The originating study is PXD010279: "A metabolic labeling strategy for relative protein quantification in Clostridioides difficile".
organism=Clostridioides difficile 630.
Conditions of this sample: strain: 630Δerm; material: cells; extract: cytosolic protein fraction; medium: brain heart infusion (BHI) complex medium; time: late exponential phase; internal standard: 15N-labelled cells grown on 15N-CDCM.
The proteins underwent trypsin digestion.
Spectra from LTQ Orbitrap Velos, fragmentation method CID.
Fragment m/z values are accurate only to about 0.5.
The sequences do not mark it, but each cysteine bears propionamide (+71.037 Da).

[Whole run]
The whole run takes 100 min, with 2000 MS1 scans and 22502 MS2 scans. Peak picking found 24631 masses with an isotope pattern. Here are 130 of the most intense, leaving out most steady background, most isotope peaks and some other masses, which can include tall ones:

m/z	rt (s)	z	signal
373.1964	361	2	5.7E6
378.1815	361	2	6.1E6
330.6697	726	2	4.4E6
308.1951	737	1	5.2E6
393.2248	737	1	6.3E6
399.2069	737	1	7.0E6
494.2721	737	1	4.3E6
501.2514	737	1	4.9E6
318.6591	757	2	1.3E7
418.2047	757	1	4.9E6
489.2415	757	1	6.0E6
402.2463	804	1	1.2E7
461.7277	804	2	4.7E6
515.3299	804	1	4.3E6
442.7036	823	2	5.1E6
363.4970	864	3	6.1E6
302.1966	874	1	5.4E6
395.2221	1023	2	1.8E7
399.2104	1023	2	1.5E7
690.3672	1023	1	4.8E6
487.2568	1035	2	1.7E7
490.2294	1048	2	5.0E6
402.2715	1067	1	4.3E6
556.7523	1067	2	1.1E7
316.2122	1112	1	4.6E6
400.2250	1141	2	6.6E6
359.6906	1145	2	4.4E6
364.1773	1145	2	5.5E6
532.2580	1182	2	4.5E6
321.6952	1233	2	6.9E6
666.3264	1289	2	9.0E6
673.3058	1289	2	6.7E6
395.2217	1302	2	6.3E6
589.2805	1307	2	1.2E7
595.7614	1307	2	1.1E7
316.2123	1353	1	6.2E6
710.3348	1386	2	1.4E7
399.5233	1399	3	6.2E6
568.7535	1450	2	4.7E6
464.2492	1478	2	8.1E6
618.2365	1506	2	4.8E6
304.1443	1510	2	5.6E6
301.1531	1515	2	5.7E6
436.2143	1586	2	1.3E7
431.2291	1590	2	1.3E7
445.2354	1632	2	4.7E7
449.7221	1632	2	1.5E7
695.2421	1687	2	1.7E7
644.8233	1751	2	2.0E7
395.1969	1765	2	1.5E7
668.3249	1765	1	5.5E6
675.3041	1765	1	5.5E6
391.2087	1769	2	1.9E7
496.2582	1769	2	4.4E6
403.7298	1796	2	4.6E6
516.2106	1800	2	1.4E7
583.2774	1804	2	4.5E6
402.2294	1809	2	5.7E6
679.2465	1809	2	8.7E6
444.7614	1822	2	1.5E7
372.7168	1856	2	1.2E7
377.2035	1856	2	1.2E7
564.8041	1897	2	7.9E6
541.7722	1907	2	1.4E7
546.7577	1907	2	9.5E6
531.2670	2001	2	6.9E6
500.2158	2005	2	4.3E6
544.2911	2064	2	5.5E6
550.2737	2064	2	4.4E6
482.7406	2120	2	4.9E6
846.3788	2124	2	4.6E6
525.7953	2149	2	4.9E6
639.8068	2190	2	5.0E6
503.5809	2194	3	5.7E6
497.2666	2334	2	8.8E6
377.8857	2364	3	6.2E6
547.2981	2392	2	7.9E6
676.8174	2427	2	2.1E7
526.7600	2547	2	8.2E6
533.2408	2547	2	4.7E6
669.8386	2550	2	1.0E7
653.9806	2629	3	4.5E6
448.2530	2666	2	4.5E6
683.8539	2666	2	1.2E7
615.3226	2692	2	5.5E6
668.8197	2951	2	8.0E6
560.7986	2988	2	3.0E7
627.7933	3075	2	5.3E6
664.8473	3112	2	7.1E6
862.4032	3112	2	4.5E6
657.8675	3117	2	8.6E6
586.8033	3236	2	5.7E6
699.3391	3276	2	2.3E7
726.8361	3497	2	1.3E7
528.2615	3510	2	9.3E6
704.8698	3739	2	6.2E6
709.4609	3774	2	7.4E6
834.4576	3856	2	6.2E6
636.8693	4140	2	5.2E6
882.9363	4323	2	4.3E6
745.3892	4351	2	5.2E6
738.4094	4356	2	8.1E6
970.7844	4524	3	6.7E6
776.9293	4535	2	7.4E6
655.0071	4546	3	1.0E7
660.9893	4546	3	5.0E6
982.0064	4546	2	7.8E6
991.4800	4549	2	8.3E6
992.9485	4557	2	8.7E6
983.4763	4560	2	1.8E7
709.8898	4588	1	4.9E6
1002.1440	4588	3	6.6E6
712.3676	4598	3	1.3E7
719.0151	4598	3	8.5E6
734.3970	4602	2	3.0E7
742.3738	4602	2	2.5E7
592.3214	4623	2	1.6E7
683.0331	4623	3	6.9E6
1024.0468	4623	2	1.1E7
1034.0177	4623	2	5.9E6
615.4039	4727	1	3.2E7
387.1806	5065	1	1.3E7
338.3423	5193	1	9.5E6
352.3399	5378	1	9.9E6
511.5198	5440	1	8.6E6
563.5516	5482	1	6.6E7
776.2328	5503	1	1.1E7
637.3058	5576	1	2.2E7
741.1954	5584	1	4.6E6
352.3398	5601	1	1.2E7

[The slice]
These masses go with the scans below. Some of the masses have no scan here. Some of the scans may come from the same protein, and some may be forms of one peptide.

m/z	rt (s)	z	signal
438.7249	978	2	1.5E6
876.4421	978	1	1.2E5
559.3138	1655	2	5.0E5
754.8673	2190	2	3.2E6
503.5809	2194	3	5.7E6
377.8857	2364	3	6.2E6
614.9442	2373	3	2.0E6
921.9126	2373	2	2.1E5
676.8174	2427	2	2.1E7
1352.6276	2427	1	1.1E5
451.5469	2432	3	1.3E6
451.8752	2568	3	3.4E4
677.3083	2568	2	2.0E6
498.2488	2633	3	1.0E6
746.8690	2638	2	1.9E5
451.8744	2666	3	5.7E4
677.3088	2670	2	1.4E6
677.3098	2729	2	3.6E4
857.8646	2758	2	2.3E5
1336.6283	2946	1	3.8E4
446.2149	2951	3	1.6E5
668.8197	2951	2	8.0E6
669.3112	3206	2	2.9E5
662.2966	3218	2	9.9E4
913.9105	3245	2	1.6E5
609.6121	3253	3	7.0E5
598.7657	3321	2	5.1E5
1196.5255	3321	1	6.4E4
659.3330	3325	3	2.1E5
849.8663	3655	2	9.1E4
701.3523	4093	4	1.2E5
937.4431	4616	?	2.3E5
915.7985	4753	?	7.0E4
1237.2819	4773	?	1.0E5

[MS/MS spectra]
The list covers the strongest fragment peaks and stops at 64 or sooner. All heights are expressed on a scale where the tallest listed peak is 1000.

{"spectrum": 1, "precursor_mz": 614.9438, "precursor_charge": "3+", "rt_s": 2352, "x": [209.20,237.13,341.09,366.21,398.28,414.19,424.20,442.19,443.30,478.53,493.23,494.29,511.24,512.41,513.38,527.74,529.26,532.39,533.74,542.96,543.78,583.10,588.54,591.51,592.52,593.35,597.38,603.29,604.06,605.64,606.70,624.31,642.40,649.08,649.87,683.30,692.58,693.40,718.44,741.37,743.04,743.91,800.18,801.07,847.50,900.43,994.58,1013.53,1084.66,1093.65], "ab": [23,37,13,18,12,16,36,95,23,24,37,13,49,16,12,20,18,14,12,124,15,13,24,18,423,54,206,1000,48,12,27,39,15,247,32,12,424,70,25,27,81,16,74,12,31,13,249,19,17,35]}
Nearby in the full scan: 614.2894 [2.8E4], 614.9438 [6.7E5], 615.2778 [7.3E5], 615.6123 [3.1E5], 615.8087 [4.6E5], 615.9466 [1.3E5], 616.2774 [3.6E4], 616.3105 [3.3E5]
Matches:
- EDNTSIVENM(ox)DEFRK | 0.99
Fragment matches: {"442.19": "b4-H2O", "443.30": "b4-H2O M+1", "478.53": "y7++", "542.96": "y8++", "592.52": "y9++", "649.08": "y10++", "692.58": "y11++", "741.37": "b7-H2O", "743.04": "y12++", "800.18": "y13++"}

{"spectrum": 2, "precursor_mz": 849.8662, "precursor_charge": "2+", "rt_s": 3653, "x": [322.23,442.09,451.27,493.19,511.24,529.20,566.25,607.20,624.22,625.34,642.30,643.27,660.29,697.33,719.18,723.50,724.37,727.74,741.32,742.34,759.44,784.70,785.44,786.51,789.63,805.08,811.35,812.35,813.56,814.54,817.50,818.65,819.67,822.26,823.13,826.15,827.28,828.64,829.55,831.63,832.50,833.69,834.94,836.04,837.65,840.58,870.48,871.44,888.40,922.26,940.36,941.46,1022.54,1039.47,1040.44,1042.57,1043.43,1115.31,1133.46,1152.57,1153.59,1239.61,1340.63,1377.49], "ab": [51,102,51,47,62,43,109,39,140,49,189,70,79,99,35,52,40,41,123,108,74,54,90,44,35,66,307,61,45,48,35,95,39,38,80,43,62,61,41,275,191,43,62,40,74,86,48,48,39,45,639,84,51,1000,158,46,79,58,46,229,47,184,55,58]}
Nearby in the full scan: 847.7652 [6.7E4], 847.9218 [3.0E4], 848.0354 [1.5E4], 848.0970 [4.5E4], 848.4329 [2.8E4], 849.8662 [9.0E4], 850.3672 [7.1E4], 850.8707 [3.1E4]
Matches:
- EDNTSIVENMDEFR | 0.99
Fragment matches: {"322.23": "y2", "442.09": "b4-H2O", "451.27": "y3", "529.20": "b5-H2O", "566.25": "y4", "642.30": "b6-H2O", "660.29": "b6", "697.33": "y5", "741.32": "b7-H2O", "759.44": "b7", "785.44": "y13++", "811.35": "y6", "812.35": "y6 M+1", "870.48": "b8-H2O", "888.40": "b8", "940.36": "y7", "941.46": "y7 M+1", "1022.54": "y8-NH3", "1039.47": "y8", "1040.44": "y8 M+1", "1133.46": "b10", "1152.57": "y9", "1153.59": "y9 M+1", "1239.61": "y10", "1340.63": "y11", "1377.49": "b12"}

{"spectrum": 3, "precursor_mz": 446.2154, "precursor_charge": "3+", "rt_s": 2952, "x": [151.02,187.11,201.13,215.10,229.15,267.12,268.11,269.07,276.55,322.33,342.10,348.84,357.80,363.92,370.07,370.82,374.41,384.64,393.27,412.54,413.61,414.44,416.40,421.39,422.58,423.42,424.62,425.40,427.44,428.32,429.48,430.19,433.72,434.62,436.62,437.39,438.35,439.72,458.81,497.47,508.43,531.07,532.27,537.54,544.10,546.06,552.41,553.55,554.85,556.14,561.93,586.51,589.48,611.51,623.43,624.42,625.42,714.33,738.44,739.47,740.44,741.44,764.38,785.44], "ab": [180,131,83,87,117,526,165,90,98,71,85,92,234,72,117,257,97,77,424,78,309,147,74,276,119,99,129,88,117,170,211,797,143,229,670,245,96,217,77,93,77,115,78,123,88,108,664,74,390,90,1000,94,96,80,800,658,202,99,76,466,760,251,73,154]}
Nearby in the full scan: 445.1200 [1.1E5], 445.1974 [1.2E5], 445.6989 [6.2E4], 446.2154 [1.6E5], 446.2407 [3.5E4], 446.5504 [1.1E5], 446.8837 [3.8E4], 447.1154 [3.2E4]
Matches:
- DIENNQAMVFR | 0.99
Fragment matches: {"201.13": "a2", "229.15": "b2", "322.33": "y2", "348.84": "b6-H2O++", "357.80": "b6++", "393.27": "b7++", "421.39": "y3", "458.81": "b8++", "508.43": "b9++", "552.41": "y4", "553.55": "y4 M+1", "554.85": "y9++", "611.51": "y10++", "623.43": "y5", "714.33": "b6", "785.44": "b7"}

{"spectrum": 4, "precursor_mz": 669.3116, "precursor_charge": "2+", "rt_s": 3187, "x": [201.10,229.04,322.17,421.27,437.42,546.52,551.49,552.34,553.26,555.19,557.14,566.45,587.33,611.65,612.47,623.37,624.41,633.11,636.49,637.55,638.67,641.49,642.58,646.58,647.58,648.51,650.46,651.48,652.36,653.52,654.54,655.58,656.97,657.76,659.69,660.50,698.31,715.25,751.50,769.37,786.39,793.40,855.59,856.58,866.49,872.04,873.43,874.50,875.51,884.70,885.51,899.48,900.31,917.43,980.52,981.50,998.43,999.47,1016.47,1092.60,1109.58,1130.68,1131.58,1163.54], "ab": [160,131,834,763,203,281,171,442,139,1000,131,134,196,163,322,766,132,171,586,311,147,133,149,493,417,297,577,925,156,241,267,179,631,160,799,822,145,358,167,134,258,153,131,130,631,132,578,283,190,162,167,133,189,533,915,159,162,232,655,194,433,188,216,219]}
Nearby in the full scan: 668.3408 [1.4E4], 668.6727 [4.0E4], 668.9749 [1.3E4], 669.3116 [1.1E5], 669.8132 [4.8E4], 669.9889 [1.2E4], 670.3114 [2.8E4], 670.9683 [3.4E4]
Compared with scan 3, the neutral mass is about 0.98 Da heavier. The peaks in common include scan 3's b2, y2, y3, y4, y5 and y9++.
Matches:
- DIENN(deam)QAMVFR | 0.90
- DIEN(deam)NQAMVFR | 0.05
Fragment matches (top candidate): {"201.10": "a2", "229.04": "b2", "322.17": "y2", "421.27": "y3", "552.34": "y4", "553.26": "y4 M+1", "555.19": "y9++", "587.33": "b5", "623.37": "y5", "624.41": "y5 M+1", "660.50": "precursor-H2O++", "698.31": "b6-NH3", "715.25": "b6", "751.50": "y6", "769.37": "b7-NH3", "786.39": "b7", "866.49": "y7", "899.48": "b8-H2O", "900.31": "b8-NH3", "917.43": "b8", "980.52": "y8", "981.50": "y8 M+1", "998.43": "b9-H2O", "999.47": "b9-NH3", "1016.47": "b9", "1109.58": "y9", "1163.54": "b10"}

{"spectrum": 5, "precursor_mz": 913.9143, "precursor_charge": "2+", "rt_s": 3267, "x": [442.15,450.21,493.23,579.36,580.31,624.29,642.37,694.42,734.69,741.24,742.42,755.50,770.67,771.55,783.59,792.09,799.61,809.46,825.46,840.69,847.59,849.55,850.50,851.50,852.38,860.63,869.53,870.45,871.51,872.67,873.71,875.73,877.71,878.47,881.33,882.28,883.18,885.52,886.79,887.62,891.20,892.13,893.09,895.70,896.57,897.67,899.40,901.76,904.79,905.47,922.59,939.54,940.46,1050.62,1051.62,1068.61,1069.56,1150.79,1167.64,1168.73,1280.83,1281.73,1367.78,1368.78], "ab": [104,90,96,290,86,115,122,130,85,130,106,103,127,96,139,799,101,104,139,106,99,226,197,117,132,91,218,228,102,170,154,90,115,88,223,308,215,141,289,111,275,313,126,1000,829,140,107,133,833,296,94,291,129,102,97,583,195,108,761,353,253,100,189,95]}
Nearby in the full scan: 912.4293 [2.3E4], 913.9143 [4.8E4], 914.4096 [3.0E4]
Compared with scan 2, the neutral mass is about 128.10 Da heavier. Shifted by that mass: scan 2's y3 to 579.36 (y4 here), y4 to 694.42 (y5 here), y5 to 825.46 (y6 here), y6 to 939.54 (y7 here), y7 to 1068.61 (y8 here).
Matches:
- EDNTSIVENMDEFRK | 0.99
Fragment matches: {"579.36": "y4", "580.31": "y4 M+1", "642.37": "b6-H2O", "694.42": "y5", "792.09": "y13++", "825.46": "y6", "849.55": "y14++", "870.45": "b8-H2O", "904.79": "precursor-H2O++", "939.54": "y7", "940.46": "y7 M+1", "1068.61": "y8", "1069.56": "y8 M+1", "1167.64": "y9", "1168.73": "y9 M+1", "1280.83": "y10", "1281.73": "y10 M+1", "1367.78": "y11", "1368.78": "y11 M+1"}

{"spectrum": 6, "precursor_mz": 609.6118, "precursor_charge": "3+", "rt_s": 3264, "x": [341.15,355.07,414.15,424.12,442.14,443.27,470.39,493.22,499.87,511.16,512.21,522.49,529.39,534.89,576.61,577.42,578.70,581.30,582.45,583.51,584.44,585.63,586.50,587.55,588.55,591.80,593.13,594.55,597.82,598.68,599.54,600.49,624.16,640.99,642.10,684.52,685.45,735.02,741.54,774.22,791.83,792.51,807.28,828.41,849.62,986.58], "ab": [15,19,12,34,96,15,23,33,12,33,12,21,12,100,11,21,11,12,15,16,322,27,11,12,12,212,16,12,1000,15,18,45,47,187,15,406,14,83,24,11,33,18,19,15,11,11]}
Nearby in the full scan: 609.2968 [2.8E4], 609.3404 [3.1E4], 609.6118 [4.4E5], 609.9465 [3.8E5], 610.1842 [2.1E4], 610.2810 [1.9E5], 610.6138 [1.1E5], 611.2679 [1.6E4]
Against scan 1, the neutral mass is about 16.00 Da lighter. Moved by the same mass, divided by the ion's charge: scan 1's y7++ to 470.39, y8++ to 534.89, y9++ to 584.44, y10++ to 640.99, y11++ to 684.52.
Matches:
- EDNTSIVENMDEFRK | 0.99
Fragment matches: {"442.14": "b4-H2O", "443.27": "b4-H2O M+1", "470.39": "y7++", "534.89": "y8++", "584.44": "y9++", "640.99": "y10++", "684.52": "y11++", "735.02": "y12++", "791.83": "y13++"}

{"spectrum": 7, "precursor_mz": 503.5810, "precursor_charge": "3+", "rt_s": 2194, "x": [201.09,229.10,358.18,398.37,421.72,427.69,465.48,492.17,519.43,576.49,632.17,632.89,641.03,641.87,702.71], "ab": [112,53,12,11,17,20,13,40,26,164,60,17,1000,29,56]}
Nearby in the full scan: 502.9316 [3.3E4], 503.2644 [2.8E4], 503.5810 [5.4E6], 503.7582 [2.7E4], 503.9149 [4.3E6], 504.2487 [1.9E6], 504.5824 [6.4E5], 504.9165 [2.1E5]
Matches:
- DIENNQAM(ox)VFRR | 0.90
Fragment matches: {"201.09": "a2", "229.10": "b2", "358.18": "b3", "519.43": "y8++", "576.49": "y9++", "641.03": "y10++"}

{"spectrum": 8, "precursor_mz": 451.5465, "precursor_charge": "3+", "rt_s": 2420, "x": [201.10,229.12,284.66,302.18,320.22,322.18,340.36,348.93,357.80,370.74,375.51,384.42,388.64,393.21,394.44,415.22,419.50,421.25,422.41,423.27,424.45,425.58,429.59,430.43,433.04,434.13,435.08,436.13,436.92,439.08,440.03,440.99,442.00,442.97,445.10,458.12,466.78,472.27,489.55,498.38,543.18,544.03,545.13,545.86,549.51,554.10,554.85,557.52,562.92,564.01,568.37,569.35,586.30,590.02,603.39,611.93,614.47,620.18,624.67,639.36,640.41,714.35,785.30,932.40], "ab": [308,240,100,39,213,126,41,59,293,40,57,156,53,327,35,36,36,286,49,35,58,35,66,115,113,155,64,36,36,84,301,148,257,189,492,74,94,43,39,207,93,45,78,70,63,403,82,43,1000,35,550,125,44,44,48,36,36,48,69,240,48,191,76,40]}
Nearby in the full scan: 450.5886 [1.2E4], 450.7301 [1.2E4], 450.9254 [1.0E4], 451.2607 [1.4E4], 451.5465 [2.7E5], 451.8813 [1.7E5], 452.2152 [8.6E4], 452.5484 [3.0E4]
Relative to scan 3, this peptide measures about 15.99 Da heavier. The peaks in common include that scan's b2, b6, b6++, b7, b7++, y2 and y3. Shifted by that mass, divided by the ion's charge: that scan's b8++ to 466.78, y4 to 568.37, y5 to 639.36, y9++ to 562.92.
Matches:
- DIENNQAM(ox)VFR | 0.99
Fragment matches: {"201.10": "a2", "229.12": "b2", "284.66": "y4++ or b5-H2O++", "320.22": "y5++", "322.18": "y2", "357.80": "b6++", "384.42": "y6++ or b7-H2O++", "393.21": "b7++", "421.25": "y3", "422.41": "y3 M+1", "466.78": "b8++", "472.27": "b4", "498.38": "y8++", "562.92": "y9++", "568.37": "y4", "569.35": "y4 M+1", "586.30": "b5", "639.36": "y5", "640.41": "y5 M+1", "714.35": "b6", "785.30": "b7", "932.40": "b8"}

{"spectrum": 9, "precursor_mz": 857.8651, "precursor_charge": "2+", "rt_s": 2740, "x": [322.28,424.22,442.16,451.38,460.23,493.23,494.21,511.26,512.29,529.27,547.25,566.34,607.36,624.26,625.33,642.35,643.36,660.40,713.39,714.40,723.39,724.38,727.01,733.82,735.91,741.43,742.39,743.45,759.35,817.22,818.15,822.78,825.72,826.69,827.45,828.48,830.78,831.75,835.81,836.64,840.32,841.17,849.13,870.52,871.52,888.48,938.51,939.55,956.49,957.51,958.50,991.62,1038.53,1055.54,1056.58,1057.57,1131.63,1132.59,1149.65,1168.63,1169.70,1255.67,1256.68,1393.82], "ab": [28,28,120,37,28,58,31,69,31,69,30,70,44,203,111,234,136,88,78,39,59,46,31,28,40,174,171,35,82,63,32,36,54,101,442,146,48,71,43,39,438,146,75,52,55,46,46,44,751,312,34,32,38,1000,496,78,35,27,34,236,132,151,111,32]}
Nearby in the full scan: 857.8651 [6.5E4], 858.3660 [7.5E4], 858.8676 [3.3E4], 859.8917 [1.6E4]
Relative to scan 2, this peptide measures about 16.00 Da heavier. Recurring here: scan 2's b6, b7, b8, y2, y3 and y4. Shifted by that mass: scan 2's b10 to 1149.65, y5 to 713.39, y6 to 827.45, y7 to 956.49, y8 to 1055.54.
Matches:
- EDNTSIVENM(ox)DEFR | 0.99
Fragment matches: {"322.28": "y2", "442.16": "b4-H2O", "451.38": "y3", "460.23": "b4", "529.27": "b5-H2O", "547.25": "b5", "566.34": "y4", "642.35": "b6-H2O", "660.40": "b6", "713.39": "y5", "714.40": "y5 M+1", "735.91": "y12++", "741.43": "b7-H2O", "759.35": "b7", "827.45": "y6", "828.48": "y6 M+1", "849.13": "precursor-H2O++", "870.52": "b8-H2O", "871.52": "b8-NH3", "888.48": "b8", "938.51": "y7-H2O", "956.49": "y7", "957.51": "y7 M+1", "1038.53": "y8-NH3", "1055.54": "y8", "1056.58": "y8 M+1", "1131.63": "b10-H2O", "1149.65": "b10", "1168.63": "y9", "1169.70": "y9 M+1", "1255.67": "y10", "1256.68": "y10 M+1"}

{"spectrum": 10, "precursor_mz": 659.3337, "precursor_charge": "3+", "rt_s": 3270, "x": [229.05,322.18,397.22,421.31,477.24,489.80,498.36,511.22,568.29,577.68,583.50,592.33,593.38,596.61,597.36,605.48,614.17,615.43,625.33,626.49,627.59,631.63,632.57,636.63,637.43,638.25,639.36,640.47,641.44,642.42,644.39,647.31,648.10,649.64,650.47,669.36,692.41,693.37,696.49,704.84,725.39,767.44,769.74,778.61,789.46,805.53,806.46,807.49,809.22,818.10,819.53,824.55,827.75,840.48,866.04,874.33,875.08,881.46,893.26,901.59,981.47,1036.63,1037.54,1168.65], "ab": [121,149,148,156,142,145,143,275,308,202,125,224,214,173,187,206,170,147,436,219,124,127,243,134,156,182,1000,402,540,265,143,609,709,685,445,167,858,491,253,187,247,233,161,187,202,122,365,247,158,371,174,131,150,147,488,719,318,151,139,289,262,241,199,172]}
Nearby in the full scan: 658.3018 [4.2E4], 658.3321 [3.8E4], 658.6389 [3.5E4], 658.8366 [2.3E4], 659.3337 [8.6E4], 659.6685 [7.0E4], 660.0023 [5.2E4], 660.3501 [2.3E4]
Relative to scan 8, the neutral mass is about 623.36 Da heavier. Shared peaks include that scan's y2, y3, y4, y5 and y8++. Moved by the same mass, divided by the ion's charge: scan 8's b6++ to 669.36 (b12++ here), b7++ to 704.84 (b13++ here), b8++ to 778.61 (b14++ here), y9++ to 874.33 (y15++ here).
Matches:
- VEIGPKDIENNQAM(ox)VFR | 0.99
Fragment matches: {"229.05": "b2", "322.18": "y2", "421.31": "y3", "498.36": "y8++", "568.29": "y4", "583.50": "y15+++", "605.48": "b11++", "639.36": "y5", "640.47": "y5 M+1", "669.36": "b12++", "704.84": "b13++", "767.44": "y6", "778.61": "b14++", "789.46": "y13++", "818.10": "y14++", "874.33": "y15++", "881.46": "y7", "901.59": "b16++", "981.47": "b9"}

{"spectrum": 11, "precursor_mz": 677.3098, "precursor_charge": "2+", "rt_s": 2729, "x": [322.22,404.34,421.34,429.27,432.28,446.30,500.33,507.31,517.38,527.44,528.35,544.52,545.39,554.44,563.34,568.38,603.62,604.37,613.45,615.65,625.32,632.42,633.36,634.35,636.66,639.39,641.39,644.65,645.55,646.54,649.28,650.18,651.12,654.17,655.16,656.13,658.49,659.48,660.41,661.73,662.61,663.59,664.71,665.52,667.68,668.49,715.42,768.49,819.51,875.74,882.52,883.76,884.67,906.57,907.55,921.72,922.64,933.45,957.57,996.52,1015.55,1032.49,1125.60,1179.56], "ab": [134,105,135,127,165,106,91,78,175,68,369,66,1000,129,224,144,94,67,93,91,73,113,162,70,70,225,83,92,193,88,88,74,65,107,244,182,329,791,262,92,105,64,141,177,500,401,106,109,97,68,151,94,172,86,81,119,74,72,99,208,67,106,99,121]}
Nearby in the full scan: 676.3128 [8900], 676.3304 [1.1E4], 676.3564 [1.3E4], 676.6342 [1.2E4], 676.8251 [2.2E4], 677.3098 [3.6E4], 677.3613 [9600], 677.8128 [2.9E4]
Against scan 8, this peptide measures about 0.99 Da heavier. Recurring here: that scan's y2, y3, y4, y5 and y9++.
Matches:
- DIENNQ(deam)AM(ox)VFR | 0.50
- DIENN(deam)QAM(ox)VFR | 0.40
Fragment matches (top candidate): {"322.22": "y2", "404.34": "y3-NH3", "421.34": "y3", "563.34": "y9++", "568.38": "y4", "639.39": "y5", "715.42": "b6", "768.49": "y6", "882.52": "y7", "933.45": "b8", "996.52": "y8", "1015.55": "b9-NH3", "1032.49": "b9", "1125.60": "y9", "1179.56": "b10"}

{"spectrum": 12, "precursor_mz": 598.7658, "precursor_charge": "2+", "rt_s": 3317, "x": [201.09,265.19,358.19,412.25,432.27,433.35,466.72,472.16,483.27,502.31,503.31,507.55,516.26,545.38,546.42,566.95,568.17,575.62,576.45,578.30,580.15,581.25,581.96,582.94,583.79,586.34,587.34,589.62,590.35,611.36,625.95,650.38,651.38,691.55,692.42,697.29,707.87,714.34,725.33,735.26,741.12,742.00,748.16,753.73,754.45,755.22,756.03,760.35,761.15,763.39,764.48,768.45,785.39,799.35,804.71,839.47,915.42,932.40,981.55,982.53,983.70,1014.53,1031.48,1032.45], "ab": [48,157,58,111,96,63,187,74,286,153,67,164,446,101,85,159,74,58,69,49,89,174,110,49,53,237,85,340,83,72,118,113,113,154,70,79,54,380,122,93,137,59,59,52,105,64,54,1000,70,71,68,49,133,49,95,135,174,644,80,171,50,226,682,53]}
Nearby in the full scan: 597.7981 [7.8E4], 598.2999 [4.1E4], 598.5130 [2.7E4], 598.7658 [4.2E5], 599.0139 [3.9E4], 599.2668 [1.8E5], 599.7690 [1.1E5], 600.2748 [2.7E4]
Relative to scan 8, this peptide measures about 156.10 Da lighter. Recurring here: that scan's b4, b5, b6, b7 and b8. Shifted by that mass: scan 8's y3 to 265.19 (y2 here), y4 to 412.25 (y3 here), y5 to 483.27 (y4 here).
Matches:
- DIENNQAM(ox)VF | 0.99
Fragment matches: {"201.09": "a2", "265.19": "y2", "358.19": "b3", "412.25": "y3", "472.16": "b4", "483.27": "y4", "586.34": "b5", "587.34": "b5 M+1", "589.62": "precursor-H2O++", "611.36": "y5", "697.29": "b6-NH3", "714.34": "b6", "725.33": "y6", "768.45": "b7-NH3", "785.39": "b7", "839.47": "y7", "915.42": "b8-NH3", "932.40": "b8", "1014.53": "b9-NH3", "1031.48": "b9", "1032.45": "b9 M+1"}

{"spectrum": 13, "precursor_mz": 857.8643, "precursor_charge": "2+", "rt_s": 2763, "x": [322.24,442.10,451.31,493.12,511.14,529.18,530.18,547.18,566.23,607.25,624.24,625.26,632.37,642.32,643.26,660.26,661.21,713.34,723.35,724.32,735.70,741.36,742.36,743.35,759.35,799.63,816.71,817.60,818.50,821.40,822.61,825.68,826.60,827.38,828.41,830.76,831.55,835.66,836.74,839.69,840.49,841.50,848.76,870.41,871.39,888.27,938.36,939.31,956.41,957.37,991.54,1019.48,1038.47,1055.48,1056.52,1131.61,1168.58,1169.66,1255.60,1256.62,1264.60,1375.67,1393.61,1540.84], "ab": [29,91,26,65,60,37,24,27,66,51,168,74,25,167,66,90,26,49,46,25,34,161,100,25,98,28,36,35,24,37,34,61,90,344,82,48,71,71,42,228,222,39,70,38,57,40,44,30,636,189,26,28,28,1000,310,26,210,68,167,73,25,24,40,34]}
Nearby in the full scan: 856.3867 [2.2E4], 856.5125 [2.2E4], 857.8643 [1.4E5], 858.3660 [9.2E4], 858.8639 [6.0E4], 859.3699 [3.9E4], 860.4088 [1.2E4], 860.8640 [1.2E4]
The same precursor as scan 9 and at about the same time. The peaks in common include that scan's y3, y4, y5, y6, y7, y8, y9 and y10.
Matches:
- EDNTSIVENM(ox)DEFR | 0.99
Fragment matches: {"322.24": "y2", "442.10": "b4-H2O", "451.31": "y3", "529.18": "b5-H2O", "547.18": "b5", "566.23": "y4", "632.37": "a6", "642.32": "b6-H2O", "660.26": "b6", "661.21": "b6 M+1", "713.34": "y5", "741.36": "b7-H2O", "759.35": "b7", "827.38": "y6", "828.41": "y6 M+1", "870.41": "b8-H2O", "871.39": "b8-NH3", "938.36": "y7-H2O", "956.41": "y7", "957.37": "y7 M+1", "1038.47": "y8-NH3", "1055.48": "y8", "1056.52": "y8 M+1", "1131.61": "b10-H2O", "1168.58": "y9", "1169.66": "y9 M+1", "1255.60": "y10", "1256.62": "y10 M+1", "1264.60": "b11", "1375.67": "b12-H2O", "1393.61": "b12"}

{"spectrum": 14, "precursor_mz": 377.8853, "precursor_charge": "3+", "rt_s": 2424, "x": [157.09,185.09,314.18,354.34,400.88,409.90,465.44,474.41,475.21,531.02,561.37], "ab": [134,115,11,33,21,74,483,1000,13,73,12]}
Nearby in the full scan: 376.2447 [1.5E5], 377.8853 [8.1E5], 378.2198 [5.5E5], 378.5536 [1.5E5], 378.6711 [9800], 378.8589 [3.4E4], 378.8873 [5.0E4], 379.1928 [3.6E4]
Matches:
- ALEEKPGFIK | 0.90
Fragment matches: {"157.09": "a2", "185.09": "b2", "314.18": "b3", "400.88": "y7-H2O++", "409.90": "y7++", "465.44": "y8-H2O++", "474.41": "y8++", "531.02": "y9++", "561.37": "y5"}

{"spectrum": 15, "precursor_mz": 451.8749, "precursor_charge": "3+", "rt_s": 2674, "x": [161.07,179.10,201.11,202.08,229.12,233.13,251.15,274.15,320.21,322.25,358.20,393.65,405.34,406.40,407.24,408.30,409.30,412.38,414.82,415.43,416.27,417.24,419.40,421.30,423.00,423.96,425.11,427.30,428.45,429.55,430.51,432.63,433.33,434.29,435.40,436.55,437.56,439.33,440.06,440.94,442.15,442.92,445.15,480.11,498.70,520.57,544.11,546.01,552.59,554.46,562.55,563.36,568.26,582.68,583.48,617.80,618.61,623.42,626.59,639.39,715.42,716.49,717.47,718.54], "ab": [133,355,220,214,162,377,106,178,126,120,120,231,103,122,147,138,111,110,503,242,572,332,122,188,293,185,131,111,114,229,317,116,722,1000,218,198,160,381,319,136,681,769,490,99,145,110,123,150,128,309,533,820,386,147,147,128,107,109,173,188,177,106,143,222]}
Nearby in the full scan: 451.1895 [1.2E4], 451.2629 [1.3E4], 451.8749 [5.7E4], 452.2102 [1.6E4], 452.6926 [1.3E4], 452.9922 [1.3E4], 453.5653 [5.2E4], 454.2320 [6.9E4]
Matches:
- DIENN(deam)QAM(ox)VFR | 0.45
- DIEN(deam)NQAM(ox)VFR | 0.40
- DIENNQ(deam)AM(ox)VFR | 0.10
Fragment matches (top candidate): {"201.11": "a2", "229.12": "b2", "320.21": "y5++", "322.25": "y2", "358.20": "b3 or b6++", "393.65": "b7++", "421.30": "y3", "442.15": "y7++", "498.70": "y8++", "563.36": "y9++", "568.26": "y4", "639.39": "y5", "715.42": "b6", "716.49": "b6 M+1"}

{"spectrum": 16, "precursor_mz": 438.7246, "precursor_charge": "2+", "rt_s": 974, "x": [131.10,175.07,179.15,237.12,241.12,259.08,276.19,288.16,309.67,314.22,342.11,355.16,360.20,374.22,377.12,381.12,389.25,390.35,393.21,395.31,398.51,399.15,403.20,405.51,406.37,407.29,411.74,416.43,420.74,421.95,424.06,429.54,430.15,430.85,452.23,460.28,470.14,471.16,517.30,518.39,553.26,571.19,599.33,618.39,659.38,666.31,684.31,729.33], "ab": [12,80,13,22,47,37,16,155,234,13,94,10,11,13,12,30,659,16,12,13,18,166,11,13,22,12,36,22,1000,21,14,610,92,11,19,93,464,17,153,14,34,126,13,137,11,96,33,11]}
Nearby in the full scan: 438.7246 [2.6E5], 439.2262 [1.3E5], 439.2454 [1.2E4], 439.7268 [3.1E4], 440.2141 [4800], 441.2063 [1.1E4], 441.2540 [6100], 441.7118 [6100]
Matches:
- EETGATIR | 0.99
Fragment matches: {"175.07": "y1", "241.12": "b2-H2O", "259.08": "b2", "288.16": "y2", "309.67": "y6++", "342.11": "b3-H2O", "389.25": "y3", "390.35": "y3 M+1", "399.15": "b4-H2O", "429.54": "precursor-H2O++", "460.28": "y4", "470.14": "b5-H2O", "471.16": "b5-H2O M+1", "517.30": "y5", "518.39": "y5 M+1", "571.19": "b6-H2O", "618.39": "y6", "684.31": "b7-H2O"}

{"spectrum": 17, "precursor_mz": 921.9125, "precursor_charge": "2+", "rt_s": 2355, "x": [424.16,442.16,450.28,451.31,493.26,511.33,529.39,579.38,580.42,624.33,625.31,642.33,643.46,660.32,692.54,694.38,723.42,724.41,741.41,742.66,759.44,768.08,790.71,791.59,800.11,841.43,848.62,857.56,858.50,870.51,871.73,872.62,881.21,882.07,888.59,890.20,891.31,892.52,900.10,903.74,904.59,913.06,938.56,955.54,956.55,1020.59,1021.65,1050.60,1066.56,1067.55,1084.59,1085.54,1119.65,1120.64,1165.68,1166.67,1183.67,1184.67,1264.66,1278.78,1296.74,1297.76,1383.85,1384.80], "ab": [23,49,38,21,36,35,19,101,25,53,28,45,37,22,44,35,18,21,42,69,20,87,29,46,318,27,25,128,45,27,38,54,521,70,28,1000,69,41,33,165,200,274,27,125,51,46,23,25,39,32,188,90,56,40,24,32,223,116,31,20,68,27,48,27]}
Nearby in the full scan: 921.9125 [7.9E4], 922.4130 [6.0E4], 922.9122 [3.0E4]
Against scan 5, this peptide measures about 16.00 Da heavier. Shared peaks include that scan's y4 and y5. Moved by the same mass: scan 5's y6 to 841.43, y7 to 955.54, y8 to 1084.59, y9 to 1183.67, y10 to 1296.74.
Matches:
- EDNTSIVENM(ox)DEFRK | 0.99
Fragment matches: {"442.16": "b4-H2O", "450.28": "y3", "529.39": "b5-H2O", "579.38": "y4", "580.42": "y4 M+1", "642.33": "b6-H2O", "660.32": "b6", "692.54": "y11++", "694.38": "y5", "741.41": "b7-H2O", "759.44": "b7", "800.11": "y13++", "841.43": "y6", "857.56": "y14++", "870.51": "b8-H2O", "888.59": "b8", "913.06": "precursor-H2O++", "938.56": "y7-NH3", "955.54": "y7", "956.55": "y7 M+1", "1066.56": "y8-H2O", "1084.59": "y8", "1085.54": "y8 M+1", "1165.68": "y9-H2O", "1166.67": "y9-NH3", "1183.67": "y9", "1184.67": "y9 M+1", "1264.66": "b11", "1278.78": "y10-H2O", "1296.74": "y10", "1297.76": "y10 M+1", "1383.85": "y11", "1384.80": "y11 M+1"}

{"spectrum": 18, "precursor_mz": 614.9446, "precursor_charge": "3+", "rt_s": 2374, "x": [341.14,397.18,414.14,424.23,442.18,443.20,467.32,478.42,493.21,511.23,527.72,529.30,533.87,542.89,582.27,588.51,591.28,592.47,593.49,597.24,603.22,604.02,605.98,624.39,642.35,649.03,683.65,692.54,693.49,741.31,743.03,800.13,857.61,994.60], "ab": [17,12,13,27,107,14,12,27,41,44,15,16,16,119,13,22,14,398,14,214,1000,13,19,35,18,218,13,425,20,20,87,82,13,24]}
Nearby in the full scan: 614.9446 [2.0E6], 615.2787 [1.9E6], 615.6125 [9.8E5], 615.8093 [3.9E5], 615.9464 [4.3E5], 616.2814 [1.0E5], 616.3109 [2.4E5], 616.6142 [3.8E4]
The same precursor as scan 1 and at about the same time. Recurring here: scan 1's y7++, y8++, y9++, y10++, y11++, y12++ and y13++.
Matches:
- EDNTSIVENM(ox)DEFRK | 0.99
Fragment matches: {"442.18": "b4-H2O", "443.20": "b4-H2O M+1", "478.42": "y7++", "542.89": "y8++", "592.47": "y9++", "649.03": "y10++", "692.54": "y11++", "743.03": "y12++", "800.13": "y13++"}

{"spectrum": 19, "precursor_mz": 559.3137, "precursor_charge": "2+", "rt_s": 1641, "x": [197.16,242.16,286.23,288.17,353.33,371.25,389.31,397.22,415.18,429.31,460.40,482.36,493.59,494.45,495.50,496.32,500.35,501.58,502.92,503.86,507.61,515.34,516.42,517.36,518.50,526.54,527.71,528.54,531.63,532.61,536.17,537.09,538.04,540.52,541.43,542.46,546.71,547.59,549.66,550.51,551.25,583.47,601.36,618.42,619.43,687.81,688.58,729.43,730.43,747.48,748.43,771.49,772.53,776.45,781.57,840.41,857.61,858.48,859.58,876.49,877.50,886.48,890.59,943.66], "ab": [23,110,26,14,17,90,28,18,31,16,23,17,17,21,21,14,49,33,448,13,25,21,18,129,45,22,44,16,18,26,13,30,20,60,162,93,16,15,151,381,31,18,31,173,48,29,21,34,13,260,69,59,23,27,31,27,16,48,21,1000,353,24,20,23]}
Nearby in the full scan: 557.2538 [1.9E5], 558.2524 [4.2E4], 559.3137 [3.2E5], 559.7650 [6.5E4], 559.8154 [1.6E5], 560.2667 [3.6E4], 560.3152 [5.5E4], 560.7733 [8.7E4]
Compared with scan 16, the neutral mass is about 241.18 Da heavier. Recurring here: that scan's y3, y4, y5 and y6.
Matches:
- IKEETGATIR | 0.99
Fragment matches: {"242.16": "b2", "371.25": "b3", "389.31": "y3", "460.40": "y4", "502.92": "y9++", "517.36": "y5", "518.50": "y5 M+1", "550.51": "precursor-H2O++", "618.42": "y6", "619.43": "y6 M+1", "747.48": "y7", "748.43": "y7 M+1", "858.48": "y8-H2O", "859.58": "y8-H2O M+1", "876.49": "y8", "877.50": "y8 M+1", "943.66": "b9"}

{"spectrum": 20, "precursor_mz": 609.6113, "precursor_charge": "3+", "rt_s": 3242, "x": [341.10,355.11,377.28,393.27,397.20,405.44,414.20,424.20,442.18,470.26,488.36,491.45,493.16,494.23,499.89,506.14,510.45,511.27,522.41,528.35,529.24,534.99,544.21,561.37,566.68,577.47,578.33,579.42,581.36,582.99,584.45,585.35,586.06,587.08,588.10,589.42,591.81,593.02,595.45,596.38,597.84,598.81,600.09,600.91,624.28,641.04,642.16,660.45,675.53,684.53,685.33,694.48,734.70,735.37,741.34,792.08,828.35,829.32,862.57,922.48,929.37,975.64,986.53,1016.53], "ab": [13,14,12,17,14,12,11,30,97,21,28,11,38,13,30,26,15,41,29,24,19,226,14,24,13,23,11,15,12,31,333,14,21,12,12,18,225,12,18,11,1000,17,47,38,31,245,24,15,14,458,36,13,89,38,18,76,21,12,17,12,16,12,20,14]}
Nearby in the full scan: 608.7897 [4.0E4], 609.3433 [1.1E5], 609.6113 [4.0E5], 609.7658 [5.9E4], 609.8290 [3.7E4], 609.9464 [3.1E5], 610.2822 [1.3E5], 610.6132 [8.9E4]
The same precursor as scan 6 and at about the same time. Recurring here: that scan's y7++, y8++, y9++, y10++, y11++, y12++ and y13++.
Matches:
- EDNTSIVENMDEFRK | 0.99
Fragment matches: {"442.18": "b4-H2O", "470.26": "y7++", "534.99": "y8++", "561.37": "y4-H2O", "584.45": "y9++", "641.04": "y10++", "684.53": "y11++", "734.70": "y12++", "792.08": "y13++"}

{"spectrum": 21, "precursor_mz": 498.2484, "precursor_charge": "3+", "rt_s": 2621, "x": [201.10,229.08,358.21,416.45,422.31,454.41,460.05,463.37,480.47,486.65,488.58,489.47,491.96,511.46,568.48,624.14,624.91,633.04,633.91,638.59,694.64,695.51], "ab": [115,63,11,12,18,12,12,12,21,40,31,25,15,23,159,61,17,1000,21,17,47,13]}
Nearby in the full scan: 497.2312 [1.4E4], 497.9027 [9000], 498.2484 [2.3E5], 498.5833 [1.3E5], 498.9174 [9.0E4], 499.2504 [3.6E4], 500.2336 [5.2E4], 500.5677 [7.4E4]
Compared with scan 7, this peptide measures about 16.00 Da lighter. Recurring here: that scan's b2. Shifted by that mass, divided by the ion's charge: scan 7's y8++ to 511.46, y9++ to 568.48, y10++ to 633.04.
Matches:
- DIENNQAMVFRR | 0.90
Fragment matches: {"201.10": "a2", "229.08": "b2", "511.46": "y8++", "568.48": "y9++", "633.04": "y10++"}

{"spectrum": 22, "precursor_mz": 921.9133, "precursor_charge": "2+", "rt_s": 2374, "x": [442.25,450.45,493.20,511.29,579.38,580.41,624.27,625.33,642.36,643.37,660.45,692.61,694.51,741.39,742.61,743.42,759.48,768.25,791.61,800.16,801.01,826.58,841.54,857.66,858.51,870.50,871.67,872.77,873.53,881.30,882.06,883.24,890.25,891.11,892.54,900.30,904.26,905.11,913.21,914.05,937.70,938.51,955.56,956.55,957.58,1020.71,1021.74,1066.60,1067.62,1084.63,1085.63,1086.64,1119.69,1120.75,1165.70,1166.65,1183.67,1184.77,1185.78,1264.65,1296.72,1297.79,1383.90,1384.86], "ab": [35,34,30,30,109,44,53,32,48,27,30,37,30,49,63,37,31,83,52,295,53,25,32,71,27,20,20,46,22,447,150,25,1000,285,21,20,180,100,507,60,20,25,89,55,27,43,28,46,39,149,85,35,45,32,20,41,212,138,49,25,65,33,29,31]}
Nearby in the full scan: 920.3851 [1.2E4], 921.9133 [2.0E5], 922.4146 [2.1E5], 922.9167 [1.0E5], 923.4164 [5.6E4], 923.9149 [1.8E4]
Same precursor as scan 17 and at about the same time. The peaks in common include that scan's y5, y6, y7, y8, y9, y10, y11 and y13++.
Matches:
- EDNTSIVENM(ox)DEFRK | 0.99
Fragment matches: {"442.25": "b4-H2O", "450.45": "y3", "579.38": "y4", "580.41": "y4 M+1", "642.36": "b6-H2O", "660.45": "b6", "694.51": "y5", "741.39": "b7-H2O", "759.48": "b7", "800.16": "y13++", "841.54": "y6", "870.50": "b8-H2O", "913.21": "precursor-H2O++", "938.51": "y7-NH3", "955.56": "y7", "956.55": "y7 M+1", "1066.60": "y8-H2O", "1084.63": "y8", "1085.63": "y8 M+1", "1165.70": "y9-H2O", "1166.65": "y9-NH3", "1183.67": "y9", "1184.77": "y9 M+1", "1264.65": "b11", "1296.72": "y10", "1297.79": "y10 M+1", "1383.90": "y11", "1384.86": "y11 M+1"}

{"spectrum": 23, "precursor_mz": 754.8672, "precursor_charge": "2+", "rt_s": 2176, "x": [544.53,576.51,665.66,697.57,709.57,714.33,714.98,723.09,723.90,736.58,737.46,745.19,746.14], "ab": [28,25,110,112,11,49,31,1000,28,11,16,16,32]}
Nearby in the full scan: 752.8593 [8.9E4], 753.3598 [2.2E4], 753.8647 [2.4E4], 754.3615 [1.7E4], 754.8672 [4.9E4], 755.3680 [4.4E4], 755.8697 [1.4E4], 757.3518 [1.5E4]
Matches:
- DIENNQAM(ox)VFRR | 0.90
Fragment matches: {"576.51": "y9++", "697.57": "y11++", "714.33": "b6"}

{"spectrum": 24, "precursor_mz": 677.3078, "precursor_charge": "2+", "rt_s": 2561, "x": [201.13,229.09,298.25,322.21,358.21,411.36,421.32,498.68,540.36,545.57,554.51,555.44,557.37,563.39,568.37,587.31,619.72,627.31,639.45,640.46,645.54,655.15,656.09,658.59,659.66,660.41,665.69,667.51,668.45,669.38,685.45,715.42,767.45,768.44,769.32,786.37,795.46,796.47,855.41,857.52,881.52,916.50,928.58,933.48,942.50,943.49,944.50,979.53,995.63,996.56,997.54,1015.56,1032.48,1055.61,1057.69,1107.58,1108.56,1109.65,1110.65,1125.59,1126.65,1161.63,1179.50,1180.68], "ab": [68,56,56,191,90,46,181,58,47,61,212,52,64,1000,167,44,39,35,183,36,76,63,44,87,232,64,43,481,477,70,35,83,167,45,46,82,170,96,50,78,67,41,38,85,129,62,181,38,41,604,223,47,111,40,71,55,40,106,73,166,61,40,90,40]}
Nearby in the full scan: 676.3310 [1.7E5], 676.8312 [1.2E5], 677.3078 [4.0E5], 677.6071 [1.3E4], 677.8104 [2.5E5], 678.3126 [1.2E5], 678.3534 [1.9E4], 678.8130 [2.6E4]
Compared with scan 8, this peptide measures about 0.98 Da heavier. Recurring here: scan 8's b2, y2, y3, y4, y5 and y9++.
Matches:
- DIEN(deam)NQAM(ox)VFR | 0.90
- DIENN(deam)QAM(ox)VFR | 0.05
Fragment matches (top candidate): {"201.13": "a2", "229.09": "b2", "322.21": "y2", "358.21": "b3", "421.32": "y3", "554.51": "y9-H2O++", "563.39": "y9++", "568.37": "y4", "587.31": "b5", "639.45": "y5", "640.46": "y5 M+1", "715.42": "b6", "767.45": "y6", "769.32": "b7-NH3", "786.37": "b7", "881.52": "y7", "916.50": "b8-NH3", "933.48": "b8", "979.53": "y8-NH3", "996.56": "y8", "997.54": "y8 M+1", "1015.56": "b9-NH3", "1032.48": "b9", "1107.58": "y9-H2O", "1125.59": "y9", "1126.65": "y9 M+1", "1161.63": "b10-H2O", "1179.50": "b10", "1180.68": "b10 M+1"}

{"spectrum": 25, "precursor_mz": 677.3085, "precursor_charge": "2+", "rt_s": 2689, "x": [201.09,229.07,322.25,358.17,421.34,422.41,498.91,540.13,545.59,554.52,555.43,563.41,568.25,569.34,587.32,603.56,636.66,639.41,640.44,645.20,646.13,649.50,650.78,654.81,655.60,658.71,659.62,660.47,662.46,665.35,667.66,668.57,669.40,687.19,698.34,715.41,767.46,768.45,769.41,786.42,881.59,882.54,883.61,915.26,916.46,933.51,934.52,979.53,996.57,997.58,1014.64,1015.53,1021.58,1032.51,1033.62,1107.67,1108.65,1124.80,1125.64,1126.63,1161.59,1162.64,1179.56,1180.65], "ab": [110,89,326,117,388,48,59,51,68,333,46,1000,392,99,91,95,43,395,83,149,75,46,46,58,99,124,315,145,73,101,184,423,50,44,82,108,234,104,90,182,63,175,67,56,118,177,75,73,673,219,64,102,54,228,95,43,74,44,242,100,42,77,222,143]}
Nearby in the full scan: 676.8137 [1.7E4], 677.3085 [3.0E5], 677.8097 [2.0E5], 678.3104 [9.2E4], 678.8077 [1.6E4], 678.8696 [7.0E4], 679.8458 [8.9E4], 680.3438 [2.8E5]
Same precursor as scan 24, but 2 min later. A modification may sit on another residue here, which would move the fragments between the two sites. Shared peaks include scan 24's y2, y3, y4, y5, y6, y8, y9 and y9++.
Matches:
- DIENN(deam)QAM(ox)VFR | 0.65
- DIEN(deam)NQAM(ox)VFR | 0.30
Fragment matches (top candidate): {"201.09": "a2", "229.07": "b2", "322.25": "y2", "358.17": "b3", "421.34": "y3", "422.41": "y3 M+1", "498.91": "y8++", "554.52": "y9-H2O++", "563.41": "y9++", "568.25": "y4", "587.32": "b5", "639.41": "y5", "640.44": "y5 M+1", "668.57": "precursor-H2O++", "698.34": "b6-NH3", "715.41": "b6", "767.46": "y6", "768.45": "y6 M+1", "786.42": "b7", "882.54": "y7", "883.61": "y7 M+1", "916.46": "b8-NH3", "933.51": "b8", "934.52": "b8 M+1", "979.53": "y8-NH3", "996.57": "y8", "997.58": "y8 M+1", "1014.64": "b9-H2O", "1015.53": "b9-NH3", "1032.51": "b9", "1033.62": "b9 M+1", "1107.67": "y9-H2O", "1108.65": "y9-NH3", "1125.64": "y9", "1126.63": "y9 M+1", "1161.59": "b10-H2O", "1162.64": "b10-NH3", "1179.56": "b10", "1180.65": "b10 M+1"}

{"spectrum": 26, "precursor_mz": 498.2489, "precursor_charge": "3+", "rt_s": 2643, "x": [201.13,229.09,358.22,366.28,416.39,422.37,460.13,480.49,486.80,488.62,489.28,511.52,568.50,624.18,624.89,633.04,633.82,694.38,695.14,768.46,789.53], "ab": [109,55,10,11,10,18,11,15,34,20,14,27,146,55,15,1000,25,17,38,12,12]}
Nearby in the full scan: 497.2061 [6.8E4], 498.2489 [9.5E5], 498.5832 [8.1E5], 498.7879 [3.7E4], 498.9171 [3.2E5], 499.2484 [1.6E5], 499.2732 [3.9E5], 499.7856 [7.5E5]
Same precursor as scan 21 and at about the same time. Shared peaks include that scan's b2, y8++, y9++ and y10++.
Matches:
- DIENNQAMVFRR | 0.90
Fragment matches: {"201.13": "a2", "229.09": "b2", "511.52": "y8++", "568.50": "y9++", "633.04": "y10++"}

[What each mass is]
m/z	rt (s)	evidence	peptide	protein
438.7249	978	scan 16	EETGATIR	proS2
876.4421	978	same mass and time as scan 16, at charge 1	EETGATIR	proS2
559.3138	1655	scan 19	IKEETGATIR	proS2
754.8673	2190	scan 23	DIENNQAM(ox)VFRR	proS2
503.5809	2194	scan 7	DIENNQAM(ox)VFRR	proS2
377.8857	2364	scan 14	ALEEKPGFIK	proS2
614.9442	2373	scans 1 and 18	EDNTSIVENM(ox)DEFRK	proS2
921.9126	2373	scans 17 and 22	EDNTSIVENM(ox)DEFRK	proS2
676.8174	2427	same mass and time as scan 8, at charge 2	DIENNQAM(ox)VFR	proS2
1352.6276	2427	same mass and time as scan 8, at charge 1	DIENNQAM(ox)VFR	proS2
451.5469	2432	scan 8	DIENNQAM(ox)VFR	proS2
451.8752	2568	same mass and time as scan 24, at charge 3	DIEN(deam)NQAM(ox)VFR (site uncertain)	proS2
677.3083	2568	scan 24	DIEN(deam)NQAM(ox)VFR (site uncertain)	proS2
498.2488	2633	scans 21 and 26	DIENNQAMVFRR	proS2
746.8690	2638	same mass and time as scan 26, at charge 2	DIENNQAMVFRR	proS2
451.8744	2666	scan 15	DIENN(deam)QAM(ox)VFR (site uncertain)	proS2
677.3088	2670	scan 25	DIENN(deam)QAM(ox)VFR (site uncertain)	proS2
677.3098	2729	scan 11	DIENNQ(deam)AM(ox)VFR (site uncertain)	proS2
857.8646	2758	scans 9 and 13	EDNTSIVENM(ox)DEFR	proS2
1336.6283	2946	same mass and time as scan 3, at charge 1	DIENNQAMVFR	proS2
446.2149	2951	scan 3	DIENNQAMVFR	proS2
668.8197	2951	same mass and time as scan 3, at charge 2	DIENNQAMVFR	proS2
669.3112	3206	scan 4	DIENN(deam)QAMVFR (site uncertain)	proS2
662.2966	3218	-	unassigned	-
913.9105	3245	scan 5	EDNTSIVENMDEFRK	proS2
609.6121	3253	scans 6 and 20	EDNTSIVENMDEFRK	proS2
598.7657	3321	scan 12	DIENNQAM(ox)VF	proS2
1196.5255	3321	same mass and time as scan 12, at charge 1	DIENNQAM(ox)VF	proS2
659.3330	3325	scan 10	VEIGPKDIENNQAM(ox)VFR	proS2
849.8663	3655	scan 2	EDNTSIVENMDEFR	proS2
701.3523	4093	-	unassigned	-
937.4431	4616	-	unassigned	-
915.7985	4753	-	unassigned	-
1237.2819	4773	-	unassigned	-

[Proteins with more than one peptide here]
- Scans 1, 2, 3, 4, 5, 6, 7, 8, 9, 10, 11, 12, 13, 14, 15, 16, 17, 18, 19, 20, 21, 22, 23, 24, 25 and 26: 9 peptides of Proline--tRNA ligase 2 (proS2, Q18CD7). These scans cover residues 351-368, 405-429 and 442-451 of its 481 residues.